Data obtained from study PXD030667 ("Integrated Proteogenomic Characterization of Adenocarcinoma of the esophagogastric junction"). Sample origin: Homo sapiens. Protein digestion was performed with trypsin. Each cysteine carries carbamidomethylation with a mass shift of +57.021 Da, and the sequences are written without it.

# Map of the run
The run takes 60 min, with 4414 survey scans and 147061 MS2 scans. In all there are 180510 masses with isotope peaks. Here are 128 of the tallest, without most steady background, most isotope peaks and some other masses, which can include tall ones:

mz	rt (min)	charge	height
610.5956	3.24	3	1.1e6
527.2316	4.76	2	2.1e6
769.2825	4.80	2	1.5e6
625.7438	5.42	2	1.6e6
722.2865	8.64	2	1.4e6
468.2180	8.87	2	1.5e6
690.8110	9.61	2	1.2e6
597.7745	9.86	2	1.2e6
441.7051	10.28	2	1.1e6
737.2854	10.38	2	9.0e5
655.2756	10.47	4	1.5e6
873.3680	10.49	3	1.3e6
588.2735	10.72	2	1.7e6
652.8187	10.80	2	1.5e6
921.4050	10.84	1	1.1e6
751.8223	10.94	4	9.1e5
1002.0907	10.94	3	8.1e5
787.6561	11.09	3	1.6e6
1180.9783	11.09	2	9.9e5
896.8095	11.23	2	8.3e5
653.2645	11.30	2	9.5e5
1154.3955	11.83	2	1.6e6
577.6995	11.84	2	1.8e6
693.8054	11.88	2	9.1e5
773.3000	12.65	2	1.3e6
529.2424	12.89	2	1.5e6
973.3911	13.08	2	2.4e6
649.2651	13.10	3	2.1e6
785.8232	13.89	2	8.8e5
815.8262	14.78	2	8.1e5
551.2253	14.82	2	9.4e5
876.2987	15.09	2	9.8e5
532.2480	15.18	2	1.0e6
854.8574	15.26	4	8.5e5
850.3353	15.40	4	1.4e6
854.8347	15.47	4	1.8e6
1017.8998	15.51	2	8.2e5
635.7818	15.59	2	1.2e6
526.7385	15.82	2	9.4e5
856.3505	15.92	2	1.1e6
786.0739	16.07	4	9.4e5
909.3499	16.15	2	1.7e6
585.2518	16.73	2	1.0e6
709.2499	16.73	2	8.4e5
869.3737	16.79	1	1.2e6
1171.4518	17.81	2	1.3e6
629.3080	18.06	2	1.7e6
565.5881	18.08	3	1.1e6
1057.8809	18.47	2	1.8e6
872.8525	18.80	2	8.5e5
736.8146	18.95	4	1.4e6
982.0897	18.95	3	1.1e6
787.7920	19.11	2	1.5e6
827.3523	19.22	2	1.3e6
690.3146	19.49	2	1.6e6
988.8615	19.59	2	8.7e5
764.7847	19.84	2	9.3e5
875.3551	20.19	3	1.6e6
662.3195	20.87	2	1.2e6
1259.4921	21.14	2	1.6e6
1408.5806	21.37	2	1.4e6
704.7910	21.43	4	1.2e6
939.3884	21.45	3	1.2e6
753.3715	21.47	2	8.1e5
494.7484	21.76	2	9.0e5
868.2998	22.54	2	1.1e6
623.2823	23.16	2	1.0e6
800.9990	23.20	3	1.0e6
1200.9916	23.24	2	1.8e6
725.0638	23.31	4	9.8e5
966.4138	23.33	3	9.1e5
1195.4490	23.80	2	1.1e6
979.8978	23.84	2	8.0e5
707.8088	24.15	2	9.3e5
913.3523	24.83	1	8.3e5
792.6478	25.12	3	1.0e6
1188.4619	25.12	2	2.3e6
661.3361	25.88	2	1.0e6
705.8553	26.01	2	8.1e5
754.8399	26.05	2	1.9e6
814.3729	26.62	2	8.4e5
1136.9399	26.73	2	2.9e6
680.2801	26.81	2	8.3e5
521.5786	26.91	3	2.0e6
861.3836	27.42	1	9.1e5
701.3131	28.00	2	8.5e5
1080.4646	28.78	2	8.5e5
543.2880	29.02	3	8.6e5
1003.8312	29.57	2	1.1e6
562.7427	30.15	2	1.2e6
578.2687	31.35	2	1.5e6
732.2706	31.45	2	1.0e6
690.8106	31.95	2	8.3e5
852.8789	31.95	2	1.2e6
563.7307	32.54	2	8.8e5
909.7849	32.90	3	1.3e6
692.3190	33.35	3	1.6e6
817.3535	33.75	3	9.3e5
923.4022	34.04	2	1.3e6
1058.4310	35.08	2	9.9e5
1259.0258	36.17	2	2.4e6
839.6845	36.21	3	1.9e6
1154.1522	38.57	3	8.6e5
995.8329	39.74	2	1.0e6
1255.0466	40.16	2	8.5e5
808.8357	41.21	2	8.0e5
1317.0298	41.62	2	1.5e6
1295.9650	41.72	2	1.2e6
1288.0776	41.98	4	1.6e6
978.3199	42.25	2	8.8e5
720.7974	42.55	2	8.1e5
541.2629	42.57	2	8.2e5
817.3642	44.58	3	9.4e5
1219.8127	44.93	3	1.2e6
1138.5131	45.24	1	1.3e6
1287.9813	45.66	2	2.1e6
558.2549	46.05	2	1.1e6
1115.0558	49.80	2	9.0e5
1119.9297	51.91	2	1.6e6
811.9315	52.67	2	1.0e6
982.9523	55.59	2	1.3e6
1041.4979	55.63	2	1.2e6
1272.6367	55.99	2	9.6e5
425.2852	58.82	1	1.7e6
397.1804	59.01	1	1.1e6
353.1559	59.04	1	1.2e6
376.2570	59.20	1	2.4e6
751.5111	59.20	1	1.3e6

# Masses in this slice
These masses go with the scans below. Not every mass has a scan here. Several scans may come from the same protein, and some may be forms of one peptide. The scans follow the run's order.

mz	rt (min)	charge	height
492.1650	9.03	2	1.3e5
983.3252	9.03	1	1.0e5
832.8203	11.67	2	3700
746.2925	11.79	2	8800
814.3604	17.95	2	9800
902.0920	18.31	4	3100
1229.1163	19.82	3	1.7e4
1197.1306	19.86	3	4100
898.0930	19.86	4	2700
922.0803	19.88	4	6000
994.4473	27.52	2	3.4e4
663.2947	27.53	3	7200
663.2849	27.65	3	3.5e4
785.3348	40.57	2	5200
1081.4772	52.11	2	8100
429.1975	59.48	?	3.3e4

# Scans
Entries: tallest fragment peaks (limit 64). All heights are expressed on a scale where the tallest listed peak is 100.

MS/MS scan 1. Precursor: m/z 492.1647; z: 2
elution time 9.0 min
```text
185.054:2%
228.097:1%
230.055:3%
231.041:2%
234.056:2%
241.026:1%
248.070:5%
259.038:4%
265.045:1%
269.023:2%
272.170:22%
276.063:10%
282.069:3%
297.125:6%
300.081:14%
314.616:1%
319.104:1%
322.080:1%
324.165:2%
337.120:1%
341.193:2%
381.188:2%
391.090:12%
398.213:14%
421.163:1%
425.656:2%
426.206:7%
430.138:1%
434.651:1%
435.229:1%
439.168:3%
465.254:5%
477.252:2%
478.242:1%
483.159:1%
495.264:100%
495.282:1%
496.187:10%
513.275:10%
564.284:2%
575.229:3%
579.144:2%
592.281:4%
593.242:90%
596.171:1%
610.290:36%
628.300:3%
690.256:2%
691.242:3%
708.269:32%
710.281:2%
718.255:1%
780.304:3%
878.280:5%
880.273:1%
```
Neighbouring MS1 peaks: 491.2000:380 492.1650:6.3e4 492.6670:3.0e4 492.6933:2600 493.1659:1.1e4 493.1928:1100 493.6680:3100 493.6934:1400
Peaks accounted for:
- 495.264: y5-H3PO4
- 593.242: y5
- 610.290: y6-H3PO4
- 708.269: y6
- 272.170: y2
- 398.213: y4-H3PO4
- 391.090: b3
- 496.187: y4
- 276.063: b2
- 297.125: y5 2+
- 248.070: a2
- 575.229: y5-H2O
- 439.168: y3
- 691.242: y6-NH3
- 690.256: y6-H2O
- 341.193: y3-H3PO4
- 483.159: parent-H2O 2+
- 434.651: y7 2+
- 430.138: int. CDPG
- 322.080: int. PGS[Phospho]
Interpretation: DCDPGS[Phospho]PR [confident, 99%]

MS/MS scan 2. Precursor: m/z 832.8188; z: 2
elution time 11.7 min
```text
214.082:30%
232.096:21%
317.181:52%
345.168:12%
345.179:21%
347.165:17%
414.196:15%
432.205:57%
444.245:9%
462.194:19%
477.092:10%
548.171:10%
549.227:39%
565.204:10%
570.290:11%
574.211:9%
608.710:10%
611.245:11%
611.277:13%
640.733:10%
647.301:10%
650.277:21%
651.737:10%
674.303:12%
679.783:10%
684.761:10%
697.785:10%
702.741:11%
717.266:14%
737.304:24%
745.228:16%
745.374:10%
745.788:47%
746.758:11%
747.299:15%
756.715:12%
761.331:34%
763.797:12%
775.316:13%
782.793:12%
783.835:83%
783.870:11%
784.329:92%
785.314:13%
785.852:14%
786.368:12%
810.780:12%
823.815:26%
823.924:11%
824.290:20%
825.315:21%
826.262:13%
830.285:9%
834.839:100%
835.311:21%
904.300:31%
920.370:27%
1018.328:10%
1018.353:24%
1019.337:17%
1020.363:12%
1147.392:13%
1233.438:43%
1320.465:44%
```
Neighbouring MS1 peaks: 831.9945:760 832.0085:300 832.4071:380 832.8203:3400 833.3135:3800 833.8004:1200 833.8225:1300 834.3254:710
Peaks accounted for:
- 783.835: parent-H3PO4 2+
- 432.205: b5
- 317.181: a4
- 745.788: y14 2+
- 1320.465: y12
- 1233.438: y11
- 549.227: y5
- 761.331: b8
- 904.300: y8
- 214.082: b3-H2O
- 920.370: y9-H3PO4
- 823.815: parent-H2O 2+
- 1018.353: y9
- 737.304: y7
- 232.096: b3
- 650.277: y6
- 345.179: b4
- 462.194: y4
- 347.165: y3
- 414.196: b5-H2O
- 608.710: y11-NH3 2+
- 565.204: y10-NH3 2+
- 651.737: y12-H2O 2+
- 647.301: b7
Interpretation: SSGISSQNS[Phospho]STSDGDR [fairly confident, 95%]

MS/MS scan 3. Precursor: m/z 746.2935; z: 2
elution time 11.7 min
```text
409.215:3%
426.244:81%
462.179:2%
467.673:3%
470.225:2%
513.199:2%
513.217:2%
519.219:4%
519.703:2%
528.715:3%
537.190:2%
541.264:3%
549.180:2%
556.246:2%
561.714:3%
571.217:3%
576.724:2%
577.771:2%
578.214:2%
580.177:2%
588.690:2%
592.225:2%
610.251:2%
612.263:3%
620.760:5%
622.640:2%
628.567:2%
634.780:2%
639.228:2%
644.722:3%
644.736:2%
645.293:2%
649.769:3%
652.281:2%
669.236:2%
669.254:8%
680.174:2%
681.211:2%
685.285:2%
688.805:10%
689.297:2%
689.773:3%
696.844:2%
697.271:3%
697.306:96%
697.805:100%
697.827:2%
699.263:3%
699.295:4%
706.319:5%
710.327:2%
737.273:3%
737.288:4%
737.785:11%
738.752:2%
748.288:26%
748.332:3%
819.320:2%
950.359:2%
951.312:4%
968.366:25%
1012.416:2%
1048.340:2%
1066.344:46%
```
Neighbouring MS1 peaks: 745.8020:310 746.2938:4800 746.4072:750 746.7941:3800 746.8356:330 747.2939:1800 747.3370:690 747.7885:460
Peaks accounted for:
- 697.805: parent-H3PO4 2+ iso1
- 697.306: parent-H3PO4 2+
- 426.244: y4
- 1066.344: b10
- 968.366: b10-H3PO4
- 737.785: parent-NH3 2+
- 669.254: y12 2+
- 951.312: b9
- 737.288: parent-H2O 2+
- 409.215: y4-NH3
- 561.714: b12-H3PO4 2+
- 541.264: y5
- 513.199: b6
- 1048.340: b10-H2O
- 610.251: b13-H3PO4 2+
Interpretation: GPEGDGS[Phospho]RDDPGPR [fairly confident, 90%]

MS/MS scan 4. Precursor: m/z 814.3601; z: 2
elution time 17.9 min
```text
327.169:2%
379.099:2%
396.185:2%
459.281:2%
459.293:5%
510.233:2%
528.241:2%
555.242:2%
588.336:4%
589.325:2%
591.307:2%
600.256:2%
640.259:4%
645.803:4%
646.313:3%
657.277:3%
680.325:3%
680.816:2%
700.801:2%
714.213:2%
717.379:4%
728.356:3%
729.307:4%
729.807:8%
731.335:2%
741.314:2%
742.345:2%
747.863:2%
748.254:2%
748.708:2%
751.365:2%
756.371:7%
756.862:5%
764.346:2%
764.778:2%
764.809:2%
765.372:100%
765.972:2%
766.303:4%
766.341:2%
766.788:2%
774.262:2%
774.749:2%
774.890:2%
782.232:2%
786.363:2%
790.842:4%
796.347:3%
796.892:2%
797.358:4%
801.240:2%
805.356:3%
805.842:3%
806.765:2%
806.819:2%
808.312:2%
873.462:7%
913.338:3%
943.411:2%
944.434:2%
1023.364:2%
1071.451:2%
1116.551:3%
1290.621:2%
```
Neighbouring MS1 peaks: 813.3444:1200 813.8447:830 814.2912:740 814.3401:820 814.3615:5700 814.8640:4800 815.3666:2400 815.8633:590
Peaks accounted for:
- 765.372: parent-H3PO4 2+
- 873.462: y8
- 459.293: y4
- 588.336: y5
- 729.307: y13 2+
- 717.379: y6
- 645.803: y12 2+
- 805.356: parent-H2O 2+
- 1116.551: y10
- 805.842: parent-NH3 2+
- 657.277: b7-H3PO4
- 680.325: y13-H3PO4 2+
- 1023.364: b10-NH3
- 327.169: b4-H3PO4
- 1290.621: y12
- 528.241: b6-H3PO4
- 741.314: b14 2+
- 1071.451: b11-H3PO4
Interpretation: GIS[Phospho]SSNEGVEEPSKK [fairly confident, 95%]

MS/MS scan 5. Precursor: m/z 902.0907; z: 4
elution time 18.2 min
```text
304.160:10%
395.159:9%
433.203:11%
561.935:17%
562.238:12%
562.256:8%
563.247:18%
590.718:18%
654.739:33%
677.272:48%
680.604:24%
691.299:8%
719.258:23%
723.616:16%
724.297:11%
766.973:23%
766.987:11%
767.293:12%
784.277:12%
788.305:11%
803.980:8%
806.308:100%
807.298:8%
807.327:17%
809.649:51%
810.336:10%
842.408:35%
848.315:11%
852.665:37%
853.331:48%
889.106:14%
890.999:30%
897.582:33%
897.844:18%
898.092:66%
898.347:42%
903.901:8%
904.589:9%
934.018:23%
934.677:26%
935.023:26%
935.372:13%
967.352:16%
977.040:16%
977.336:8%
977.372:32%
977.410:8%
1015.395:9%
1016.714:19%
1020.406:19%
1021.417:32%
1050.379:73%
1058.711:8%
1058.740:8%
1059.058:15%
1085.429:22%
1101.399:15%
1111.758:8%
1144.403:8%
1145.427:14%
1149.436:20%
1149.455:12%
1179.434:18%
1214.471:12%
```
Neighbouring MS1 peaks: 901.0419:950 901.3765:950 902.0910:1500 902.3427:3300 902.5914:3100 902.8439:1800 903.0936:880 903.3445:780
Peaks accounted for:
- 806.308: y6
- 1050.379: y8
- 898.092: parent-NH3 4+ iso1
- 809.649: b21 3+
- 677.272: y5
- 898.347: parent-NH3 4+ iso2
- 852.665: b22 3+
- 897.582: parent-H2O 4+
- 654.739: y10 2+
- 977.372: b25 3+ iso1
- 890.999: b23 3+
- 680.604: b18 3+
- 719.258: y11 2+
- 934.018: b24 3+
- 1020.406: b18 2+
- 897.844: parent-NH3 4+
- 1179.434: y9
- 967.352: y24 3+
- 723.616: b19 3+
- 977.040: b25 3+
- 1101.399: b28 3+
- 935.372: y7
- 562.238: y4
- 1149.455: b20 2+
- 433.203: y3
- 848.315: y13 2+
- 788.305: y6-H2O
- 304.160: y2
- 1015.395: b26 3+
- 1144.403: b29 3+
Interpretation: M[Oxidation]HNLHGTKPPPS[Phospho]EGSDEEEEEEDEEDEEER [doubtful, 30%]; or M[Oxidation]HNLHGT[Phospho]KPPPSEGSDEEEEEEDEEDEEER [doubtful, 30%]; or M[Oxidation]HNLHGTKPPPSEGS[Phospho]DEEEEEEDEEDEEER [doubtful, 30%]
Localization is not certain.

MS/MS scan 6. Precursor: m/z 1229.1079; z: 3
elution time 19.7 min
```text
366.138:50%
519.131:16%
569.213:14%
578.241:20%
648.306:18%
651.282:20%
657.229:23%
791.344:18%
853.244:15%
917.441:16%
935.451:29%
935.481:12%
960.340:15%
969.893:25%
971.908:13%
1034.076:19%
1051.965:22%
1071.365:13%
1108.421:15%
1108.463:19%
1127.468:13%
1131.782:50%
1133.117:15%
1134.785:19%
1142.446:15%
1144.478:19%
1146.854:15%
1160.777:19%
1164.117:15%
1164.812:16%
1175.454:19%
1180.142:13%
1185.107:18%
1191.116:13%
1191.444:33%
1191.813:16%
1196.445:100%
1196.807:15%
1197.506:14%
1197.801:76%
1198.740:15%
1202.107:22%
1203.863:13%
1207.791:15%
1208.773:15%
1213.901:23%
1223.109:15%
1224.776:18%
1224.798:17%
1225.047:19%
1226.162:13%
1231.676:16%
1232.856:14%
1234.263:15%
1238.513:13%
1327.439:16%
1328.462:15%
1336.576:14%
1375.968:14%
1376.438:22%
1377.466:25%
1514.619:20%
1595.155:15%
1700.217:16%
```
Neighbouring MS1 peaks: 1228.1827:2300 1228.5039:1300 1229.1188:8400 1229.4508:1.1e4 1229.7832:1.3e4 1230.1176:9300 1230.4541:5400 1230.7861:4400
Peaks accounted for:
- 1196.445: parent-H3PO4 3+
- 935.451: b8
- 648.306: b12-H3PO4 2+
- 917.441: b8-H2O
- 1327.439: y21 2+
- 1146.854: y18 2+
- 1223.109: parent-H2O 3+
- 1375.968: b23 2+
Interpretation: M[Oxidation]HNLHGTKPPPS[Phospho]EGS[Phospho]DEEEEEEDEEDEEER [tentative, 55%]; or anything else [tentative, 45%]

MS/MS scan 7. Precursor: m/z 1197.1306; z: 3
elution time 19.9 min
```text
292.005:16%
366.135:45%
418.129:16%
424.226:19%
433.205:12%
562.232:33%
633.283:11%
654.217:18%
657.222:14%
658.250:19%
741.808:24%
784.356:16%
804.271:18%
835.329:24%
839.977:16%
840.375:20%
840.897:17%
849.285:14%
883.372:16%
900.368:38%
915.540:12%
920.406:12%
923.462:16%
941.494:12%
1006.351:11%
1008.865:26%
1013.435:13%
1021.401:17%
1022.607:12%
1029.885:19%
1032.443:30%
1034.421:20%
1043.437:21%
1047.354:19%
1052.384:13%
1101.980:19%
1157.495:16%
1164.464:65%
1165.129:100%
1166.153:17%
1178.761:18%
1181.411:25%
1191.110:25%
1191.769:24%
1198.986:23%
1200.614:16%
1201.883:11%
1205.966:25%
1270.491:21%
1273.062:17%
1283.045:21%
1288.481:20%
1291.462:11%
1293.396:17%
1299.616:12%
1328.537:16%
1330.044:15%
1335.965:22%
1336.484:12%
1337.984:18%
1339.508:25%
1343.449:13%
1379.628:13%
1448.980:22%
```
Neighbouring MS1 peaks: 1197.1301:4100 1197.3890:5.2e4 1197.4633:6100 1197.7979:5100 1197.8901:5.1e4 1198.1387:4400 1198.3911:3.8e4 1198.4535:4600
Peaks accounted for:
- 1164.464: parent-H3PO4 3+
- 1205.966: b21 2+
- 1191.110: parent-H2O 3+
- 1335.965: y22 2+
- 1270.491: b22 2+
- 883.372: b16 2+
- 433.205: y3
- 1291.462: y10-NH3
- 633.283: b5
Interpretation: MHNLHGTKPPPS[Phospho]EGSDEEEEEEDEEDEEER [doubtful, 30%]; or MHNLHGTKPPPSEGS[Phospho]DEEEEEEDEEDEEER [doubtful, 20%]; or MHNLHGT[Phospho]KPPPSEGSDEEEEEEDEEDEEER [doubtful, 5%]; or anything else [tentative, 45%]
Localization is not certain.

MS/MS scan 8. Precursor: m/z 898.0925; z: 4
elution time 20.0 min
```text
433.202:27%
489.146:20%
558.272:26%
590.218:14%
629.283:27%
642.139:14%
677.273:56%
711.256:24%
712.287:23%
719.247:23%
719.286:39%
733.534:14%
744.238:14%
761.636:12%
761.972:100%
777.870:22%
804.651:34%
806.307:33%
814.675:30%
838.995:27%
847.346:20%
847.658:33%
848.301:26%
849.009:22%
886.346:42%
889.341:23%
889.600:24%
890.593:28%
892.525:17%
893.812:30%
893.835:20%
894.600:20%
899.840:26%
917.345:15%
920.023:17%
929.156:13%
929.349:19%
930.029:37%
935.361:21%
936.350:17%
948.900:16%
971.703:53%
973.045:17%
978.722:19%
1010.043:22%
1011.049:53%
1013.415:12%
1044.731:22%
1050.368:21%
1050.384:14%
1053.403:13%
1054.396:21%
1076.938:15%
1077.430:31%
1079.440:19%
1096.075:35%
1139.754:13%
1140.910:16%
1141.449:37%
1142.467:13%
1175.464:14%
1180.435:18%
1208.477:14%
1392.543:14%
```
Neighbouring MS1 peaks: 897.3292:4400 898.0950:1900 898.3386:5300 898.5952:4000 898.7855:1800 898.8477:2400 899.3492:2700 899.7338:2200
Peaks accounted for:
- 677.273: y5
- 971.703: b25 3+
- 1141.449: b20 2+
- 1096.075: b28 3+
- 806.307: y6
- 433.202: y3
- 848.301: y13 2+
- 719.247: y11 2+
- 1010.043: b26 3+
- 935.361: y7
- 847.346: b22 3+
- 489.146: int. DEED
- 893.835: parent-NH3 4+
- 1076.938: b19 2+
- 917.345: y7-H2O
- 590.218: y9 2+
- 1050.384: y8
- 1392.543: b24 2+
Interpretation: MHNLHGTKPPPS[Phospho]EGSDEEEEEEDEEDEEER [doubtful, 30%]; or MHNLHGT[Phospho]KPPPSEGSDEEEEEEDEEDEEER [doubtful, 30%]; or MHNLHGTKPPPSEGS[Phospho]DEEEEEEDEEDEEER [doubtful, 30%]
Localization is not certain.

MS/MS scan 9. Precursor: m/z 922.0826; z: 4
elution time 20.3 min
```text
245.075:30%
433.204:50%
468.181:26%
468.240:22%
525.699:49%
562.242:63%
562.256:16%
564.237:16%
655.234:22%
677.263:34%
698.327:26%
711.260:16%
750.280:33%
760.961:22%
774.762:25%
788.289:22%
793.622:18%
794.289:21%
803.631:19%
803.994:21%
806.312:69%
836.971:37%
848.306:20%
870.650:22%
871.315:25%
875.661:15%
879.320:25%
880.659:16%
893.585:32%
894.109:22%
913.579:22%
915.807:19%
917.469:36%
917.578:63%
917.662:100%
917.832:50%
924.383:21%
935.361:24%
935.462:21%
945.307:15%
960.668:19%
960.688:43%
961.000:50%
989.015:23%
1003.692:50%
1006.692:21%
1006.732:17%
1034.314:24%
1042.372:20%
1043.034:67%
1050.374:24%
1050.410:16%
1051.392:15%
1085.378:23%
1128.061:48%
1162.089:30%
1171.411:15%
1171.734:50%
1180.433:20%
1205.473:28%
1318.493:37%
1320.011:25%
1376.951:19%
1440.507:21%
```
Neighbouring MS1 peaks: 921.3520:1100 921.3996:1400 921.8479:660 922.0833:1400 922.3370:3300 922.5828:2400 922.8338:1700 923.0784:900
Peaks accounted for:
- 917.662: b23 3+
- 806.312: y6
- 917.578: parent-H2O 4+
- 562.242: y4
- 917.832: parent-NH3 4+
- 433.204: y3
- 1003.692: b25 3+
- 525.699: y8 2+
- 1128.061: b28 3+
- 960.688: b24 3+
- 1318.493: b22 2+
- 677.263: y5
- 750.280: b19 3+
- 245.075: int. DE
- 468.181: y7 2+
- 774.762: y12-H2O 2+
- 879.320: b22 3+
- 1050.374: y8
- 935.361: y7
- 935.462: b8
- 1440.507: b24 2+
- 1180.433: b20-H2O 2+
- 848.306: y13 2+
- 1051.392: b18-H2O 2+
Interpretation: M[Oxidation]HNLHGTKPPPS[Phospho]EGS[Phospho]DEEEEEEDEEDEEER [leaning, 65%]; or M[Oxidation]HNLHGT[Phospho]KPPPS[Phospho]EGSDEEEEEEDEEDEEER [doubtful, 15%]; or M[Oxidation]HNLHGT[Phospho]KPPPSEGS[Phospho]DEEEEEEDEEDEEER [doubtful, 10%]
Localization is not certain.

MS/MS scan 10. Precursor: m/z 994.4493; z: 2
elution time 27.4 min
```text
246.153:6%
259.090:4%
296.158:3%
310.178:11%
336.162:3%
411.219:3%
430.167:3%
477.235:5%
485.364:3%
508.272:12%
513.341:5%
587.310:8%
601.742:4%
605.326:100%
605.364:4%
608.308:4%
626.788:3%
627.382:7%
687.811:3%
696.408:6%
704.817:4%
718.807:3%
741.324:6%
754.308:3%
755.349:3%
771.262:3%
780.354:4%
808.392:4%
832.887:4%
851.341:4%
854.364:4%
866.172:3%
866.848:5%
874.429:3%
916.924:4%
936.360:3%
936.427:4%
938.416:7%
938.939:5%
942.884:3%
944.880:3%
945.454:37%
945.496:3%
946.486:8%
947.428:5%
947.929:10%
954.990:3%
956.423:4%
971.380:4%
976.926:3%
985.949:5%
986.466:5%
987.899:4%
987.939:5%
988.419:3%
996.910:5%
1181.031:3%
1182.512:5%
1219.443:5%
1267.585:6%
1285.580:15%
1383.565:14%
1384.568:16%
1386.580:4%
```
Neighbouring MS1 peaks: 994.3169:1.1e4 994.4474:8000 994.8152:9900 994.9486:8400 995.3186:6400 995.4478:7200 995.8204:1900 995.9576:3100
Peaks accounted for:
- 605.326: y5
- 945.454: parent-H3PO4 2+
- 1384.568: b12 iso1
- 1285.580: b12-H3PO4
- 1383.565: b12
- 508.272: y4
- 310.178: y2
- 587.310: y5-H2O
- 627.382: b6
- 696.408: b7-H3PO4
- 513.341: b5
- 985.949: parent-NH3 2+
- 936.427: y8
- 259.090: int. EE
- 296.158: int. PPT
- 411.219: y3
Interpretation: KVATLNS[Phospho]EEESDPPTYK [confident, 98%]

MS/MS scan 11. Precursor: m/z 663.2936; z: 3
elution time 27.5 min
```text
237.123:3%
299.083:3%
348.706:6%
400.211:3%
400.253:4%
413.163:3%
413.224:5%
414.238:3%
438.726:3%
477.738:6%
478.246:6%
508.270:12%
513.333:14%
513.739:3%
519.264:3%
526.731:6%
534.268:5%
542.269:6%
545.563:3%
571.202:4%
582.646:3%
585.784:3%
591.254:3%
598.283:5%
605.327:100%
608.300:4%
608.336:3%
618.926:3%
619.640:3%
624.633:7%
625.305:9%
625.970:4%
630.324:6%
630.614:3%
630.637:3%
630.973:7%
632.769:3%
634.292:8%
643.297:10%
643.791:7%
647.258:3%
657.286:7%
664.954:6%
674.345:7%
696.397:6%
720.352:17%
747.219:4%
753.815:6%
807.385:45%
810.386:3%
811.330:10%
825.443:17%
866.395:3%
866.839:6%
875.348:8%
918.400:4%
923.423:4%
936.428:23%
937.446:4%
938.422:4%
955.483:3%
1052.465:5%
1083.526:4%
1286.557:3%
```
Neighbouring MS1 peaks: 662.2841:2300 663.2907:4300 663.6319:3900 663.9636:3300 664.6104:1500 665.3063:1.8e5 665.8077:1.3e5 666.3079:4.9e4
The same neutral mass as scan 10, in a different charge state and at about the same time. The peaks in common include that scan's b5, y4, y5 and y8.
Peaks accounted for:
- 605.327: y5
- 807.385: y7
- 936.428: y8
- 720.352: y6
- 825.443: b8-H3PO4
- 513.333: b5
- 508.270: y4
- 643.297: b12-H3PO4 2+
- 657.286: parent-H2O 3+
- 526.731: b9 2+
- 696.397: b7-H3PO4
- 477.738: b9-H3PO4 2+
- 348.706: b7-H3PO4 2+
- 542.269: b10-H3PO4 2+
- 413.224: b8-H3PO4 2+
- 1052.465: b9
- 918.400: y8-H2O
- 923.423: b8
- 400.253: b4
- 1083.526: b10-H3PO4
- 585.784: b11-H3PO4 2+
- 630.637: parent-H3PO4 3+
- 591.254: b10 2+
Interpretation: KVATLNS[Phospho]EEESDPPTYK [confident, 99%]

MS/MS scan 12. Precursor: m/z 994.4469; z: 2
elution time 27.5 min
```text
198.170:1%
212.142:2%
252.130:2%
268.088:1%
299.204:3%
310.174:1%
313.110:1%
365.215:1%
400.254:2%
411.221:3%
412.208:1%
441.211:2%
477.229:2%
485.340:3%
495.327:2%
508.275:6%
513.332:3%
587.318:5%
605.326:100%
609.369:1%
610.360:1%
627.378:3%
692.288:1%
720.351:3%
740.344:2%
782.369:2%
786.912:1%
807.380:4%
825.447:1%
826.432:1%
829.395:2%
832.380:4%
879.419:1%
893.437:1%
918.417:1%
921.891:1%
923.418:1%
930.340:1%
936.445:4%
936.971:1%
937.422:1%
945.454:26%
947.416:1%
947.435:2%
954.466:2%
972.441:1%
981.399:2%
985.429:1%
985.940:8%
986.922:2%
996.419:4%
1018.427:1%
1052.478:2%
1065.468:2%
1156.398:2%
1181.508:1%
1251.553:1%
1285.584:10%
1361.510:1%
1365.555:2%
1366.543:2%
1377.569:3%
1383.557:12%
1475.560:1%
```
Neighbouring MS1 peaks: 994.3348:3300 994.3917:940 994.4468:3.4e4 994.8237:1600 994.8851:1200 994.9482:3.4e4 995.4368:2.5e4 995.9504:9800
Same precursor as scan 10 and at about the same time. The peaks in common include that scan's b5, b6, b12, y2, y3, y4 and y5.
Peaks accounted for:
- 605.326: y5
- 945.454: parent-H3PO4 2+
- 1383.557: b12
- 1285.584: b12-H3PO4
- 985.940: parent-NH3 2+
- 508.275: y4
- 587.318: y5-H2O
- 807.380: y7
- 513.332: b5
- 720.351: y6
- 485.340: a5
- 299.204: b3
- 627.378: b6
- 1377.569: y12-H3PO4
- 411.221: y3
- 1065.468: y9
- 1366.543: b12-NH3
- 400.254: b4
- 495.327: b5-H2O
- 740.344: b14-H3PO4 2+
- 1365.555: b12-H2O
- 692.288: b12 2+
- 985.429: parent-H2O 2+
- 825.447: b8-H3PO4
- 918.417: y8-H2O
- 923.418: b8
- 610.360: b6-NH3
- 921.891: y16-NH3 2+
- 1475.560: y12
- 609.369: b6-H2O
- 310.174: y2
- 1361.510: y11
- 1181.508: b10
Interpretation: KVATLNS[Phospho]EEESDPPTYK [confident, 99%]

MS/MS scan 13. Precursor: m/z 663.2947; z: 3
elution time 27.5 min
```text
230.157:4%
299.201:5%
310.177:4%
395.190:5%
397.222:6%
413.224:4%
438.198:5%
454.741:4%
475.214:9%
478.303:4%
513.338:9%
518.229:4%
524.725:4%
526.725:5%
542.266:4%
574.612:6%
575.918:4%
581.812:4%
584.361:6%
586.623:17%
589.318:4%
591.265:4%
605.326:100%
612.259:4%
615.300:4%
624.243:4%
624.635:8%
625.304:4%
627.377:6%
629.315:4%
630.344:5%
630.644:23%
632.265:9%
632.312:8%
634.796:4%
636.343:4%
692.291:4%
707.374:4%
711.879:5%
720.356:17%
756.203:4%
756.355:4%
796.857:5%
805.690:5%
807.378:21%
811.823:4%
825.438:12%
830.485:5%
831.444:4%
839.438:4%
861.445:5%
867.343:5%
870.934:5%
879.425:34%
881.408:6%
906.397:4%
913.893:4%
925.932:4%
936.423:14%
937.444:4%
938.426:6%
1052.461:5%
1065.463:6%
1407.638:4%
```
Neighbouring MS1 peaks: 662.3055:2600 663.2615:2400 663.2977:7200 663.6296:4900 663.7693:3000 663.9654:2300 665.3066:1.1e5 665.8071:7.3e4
Same precursor as scan 11 and at about the same time. The peaks in common include scan 11's b5, b9, b10 2+, y5, y6, y7 and y8.
Peaks accounted for:
- 605.326: y5
- 630.644: parent-H3PO4 3+
- 807.378: y7
- 720.356: y6
- 936.423: y8
- 825.438: b8-H3PO4
- 513.338: b5
- 632.265: y11-H3PO4 2+
- 1065.463: y9
- 627.377: b6
- 881.408: y16-H3PO4 2+
- 395.190: y7-H2O 2+
- 1052.461: b9
- 906.397: b8-NH3
- 310.177: y2
- 591.265: b10 2+
- 542.266: b10-H3PO4 2+
- 518.229: b9-NH3 2+
- 413.224: b8-H3PO4 2+
- 524.725: y9-NH3 2+
- 692.291: b12 2+
Interpretation: KVATLNS[Phospho]EEESDPPTYK [confident, 99%]

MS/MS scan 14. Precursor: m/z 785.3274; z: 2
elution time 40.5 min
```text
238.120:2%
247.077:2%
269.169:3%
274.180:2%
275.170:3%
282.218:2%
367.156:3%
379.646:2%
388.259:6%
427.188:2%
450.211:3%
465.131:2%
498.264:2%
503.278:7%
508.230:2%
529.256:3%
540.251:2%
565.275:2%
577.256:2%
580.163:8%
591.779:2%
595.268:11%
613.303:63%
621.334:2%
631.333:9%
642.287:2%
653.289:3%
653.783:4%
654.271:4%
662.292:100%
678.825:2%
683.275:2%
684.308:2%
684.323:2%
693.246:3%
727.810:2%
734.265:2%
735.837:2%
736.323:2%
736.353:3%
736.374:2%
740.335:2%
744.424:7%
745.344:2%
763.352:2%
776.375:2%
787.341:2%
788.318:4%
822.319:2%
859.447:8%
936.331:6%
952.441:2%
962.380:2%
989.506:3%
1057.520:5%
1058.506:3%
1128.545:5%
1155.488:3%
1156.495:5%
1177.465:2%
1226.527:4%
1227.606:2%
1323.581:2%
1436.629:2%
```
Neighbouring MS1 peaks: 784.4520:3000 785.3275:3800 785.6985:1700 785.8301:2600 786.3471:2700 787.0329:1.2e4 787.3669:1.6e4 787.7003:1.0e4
Peaks accounted for:
- 662.292: y11 2+
- 613.303: y11-H3PO4 2+
- 631.333: y5
- 859.447: y7
- 580.163: int. PAS[Phospho]ED
- 744.424: y6
- 503.278: y4
- 388.259: y3
- 1128.545: y10-H3PO4
- 1057.520: y9-H3PO4
- 653.783: y11-NH3 2+
- 1226.527: y10
- 1155.488: y9
- 693.246: int. PAS[Phospho]EDL
- 275.170: y2
- 529.256: y9-H3PO4 2+
- 653.289: y11-H2O 2+
- 1323.581: y11
- 247.077: b2
- 727.810: y12 2+
- 678.825: y12-H3PO4 2+
- 1436.629: y12-H2O
Interpretation: DMPAS[Phospho]EDLQDLQK [confident, 99%]

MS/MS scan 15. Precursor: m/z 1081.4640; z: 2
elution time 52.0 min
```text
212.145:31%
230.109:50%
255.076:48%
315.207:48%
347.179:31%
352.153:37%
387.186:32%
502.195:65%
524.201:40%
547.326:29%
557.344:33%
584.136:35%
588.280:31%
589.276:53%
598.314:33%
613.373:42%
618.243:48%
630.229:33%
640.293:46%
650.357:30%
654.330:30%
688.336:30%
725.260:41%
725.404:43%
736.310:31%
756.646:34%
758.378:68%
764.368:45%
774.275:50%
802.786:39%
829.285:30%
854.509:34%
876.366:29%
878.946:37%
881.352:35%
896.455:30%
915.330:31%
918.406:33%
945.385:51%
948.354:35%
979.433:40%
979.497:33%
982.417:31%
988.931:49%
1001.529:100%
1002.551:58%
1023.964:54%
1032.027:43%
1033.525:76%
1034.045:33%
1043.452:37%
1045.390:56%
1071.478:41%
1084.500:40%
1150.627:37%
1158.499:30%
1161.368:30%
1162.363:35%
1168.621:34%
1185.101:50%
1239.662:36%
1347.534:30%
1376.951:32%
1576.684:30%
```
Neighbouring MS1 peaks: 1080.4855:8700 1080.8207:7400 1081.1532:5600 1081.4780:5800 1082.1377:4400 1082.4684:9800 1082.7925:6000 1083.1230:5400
Peaks accounted for:
- 1001.529: y10
- 502.195: b5
- 315.207: y3
- 613.373: y6
- 1162.363: b10 iso1
- 1161.368: b10
Interpretation: APDMSSS[Phospho]EEFPSFGAQVAPK [doubtful, 35%]; or APDMSS[Phospho]SEEFPSFGAQVAPK [doubtful, 20%]; or APDMS[Phospho]SSEEFPSFGAQVAPK [doubtful, 5%]; or anything else [tentative, 40%]
Localization is not certain.

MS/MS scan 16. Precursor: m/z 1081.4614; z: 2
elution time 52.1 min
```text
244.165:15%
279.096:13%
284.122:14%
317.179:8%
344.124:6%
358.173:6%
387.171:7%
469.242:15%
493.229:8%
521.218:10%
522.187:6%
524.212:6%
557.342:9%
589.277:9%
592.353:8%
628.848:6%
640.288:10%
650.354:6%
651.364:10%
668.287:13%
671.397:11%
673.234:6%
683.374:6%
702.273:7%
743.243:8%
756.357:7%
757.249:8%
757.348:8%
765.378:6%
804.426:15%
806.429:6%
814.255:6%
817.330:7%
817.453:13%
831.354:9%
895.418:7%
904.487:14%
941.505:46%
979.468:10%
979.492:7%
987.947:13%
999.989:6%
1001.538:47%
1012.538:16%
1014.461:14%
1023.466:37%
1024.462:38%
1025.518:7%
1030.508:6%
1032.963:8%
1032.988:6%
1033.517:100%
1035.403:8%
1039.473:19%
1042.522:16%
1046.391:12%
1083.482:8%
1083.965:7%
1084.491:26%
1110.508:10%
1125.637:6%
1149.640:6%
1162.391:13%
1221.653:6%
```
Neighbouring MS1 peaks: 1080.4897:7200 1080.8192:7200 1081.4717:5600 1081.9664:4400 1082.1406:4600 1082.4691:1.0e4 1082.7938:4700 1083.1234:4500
Peaks accounted for:
- 1001.538: y10
- 244.165: y2
- 284.122: b3
- 904.487: y9
- 817.453: y8
Interpretation: APDMSSS[Phospho]EEFPSFGAQVAPK [doubtful, 35%]; or APDMSS[Phospho]SEEFPSFGAQVAPK [doubtful, 30%]; or APDMS[Phospho]SSEEFPSFGAQVAPK [doubtful, 25%]
Localization is not certain.

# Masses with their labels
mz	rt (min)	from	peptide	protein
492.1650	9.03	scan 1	DCDPGS[Phospho]PR	HDLBP
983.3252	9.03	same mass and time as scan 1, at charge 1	DCDPGS[Phospho]PR	HDLBP
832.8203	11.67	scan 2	SSGISSQNS[Phospho]STSDGDR	CDKN2AIP
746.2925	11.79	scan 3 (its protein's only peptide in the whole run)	GPEGDGS[Phospho]RDDPGPR	USP19 (rests on one peptide)
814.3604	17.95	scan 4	GIS[Phospho]SSNEGVEEPSKK	CDKN2AIP
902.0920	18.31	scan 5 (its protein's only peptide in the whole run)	M[Oxidation]HNLHGTKPPPS[Phospho]EGSDEEEEEEDEEDEEER (site uncertain)	GRWD1 (rests on one peptide)
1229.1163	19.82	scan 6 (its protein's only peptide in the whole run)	M[Oxidation]HNLHGTKPPPS[Phospho]EGS[Phospho]DEEEEEEDEEDEEER (uncertain)	GRWD1, if the peptide is right (rests on one peptide)
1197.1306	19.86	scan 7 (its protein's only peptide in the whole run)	MHNLHGTKPPPS[Phospho]EGSDEEEEEEDEEDEEER (only a guess)	GRWD1, if the peptide is right (rests on one peptide)
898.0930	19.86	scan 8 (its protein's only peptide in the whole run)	MHNLHGTKPPPS[Phospho]EGSDEEEEEEDEEDEEER (site uncertain)	GRWD1 (rests on one peptide)
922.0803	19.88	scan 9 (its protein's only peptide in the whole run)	M[Oxidation]HNLHGTKPPPS[Phospho]EGS[Phospho]DEEEEEEDEEDEEER (site uncertain)	GRWD1 (rests on one peptide)
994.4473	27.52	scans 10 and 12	KVATLNS[Phospho]EEESDPPTYK	HDLBP
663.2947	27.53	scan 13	KVATLNS[Phospho]EEESDPPTYK	HDLBP
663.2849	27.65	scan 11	KVATLNS[Phospho]EEESDPPTYK	HDLBP
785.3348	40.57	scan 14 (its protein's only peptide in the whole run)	DMPAS[Phospho]EDLQDLQK	SELENOP (rests on one peptide)
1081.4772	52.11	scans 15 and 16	APDMSSS[Phospho]EEFPSFGAQVAPK (site uncertain)	HDLBP
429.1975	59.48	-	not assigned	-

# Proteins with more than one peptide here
- Scans 1, 10, 11, 12, 13 and 16: 3 peptides of Vigilin (HDLBP, Q00341). These scans cover residues 25-41, 939-946 and 1241-1260 of its 1268 residues. Scan 15 may belong here too.
- Scans 2 and 4: 2 peptides of CDKN2A-interacting protein (CDKN2AIP, Q9NXV6). These scans cover residues 129-143 and 193-208 of its 580 residues.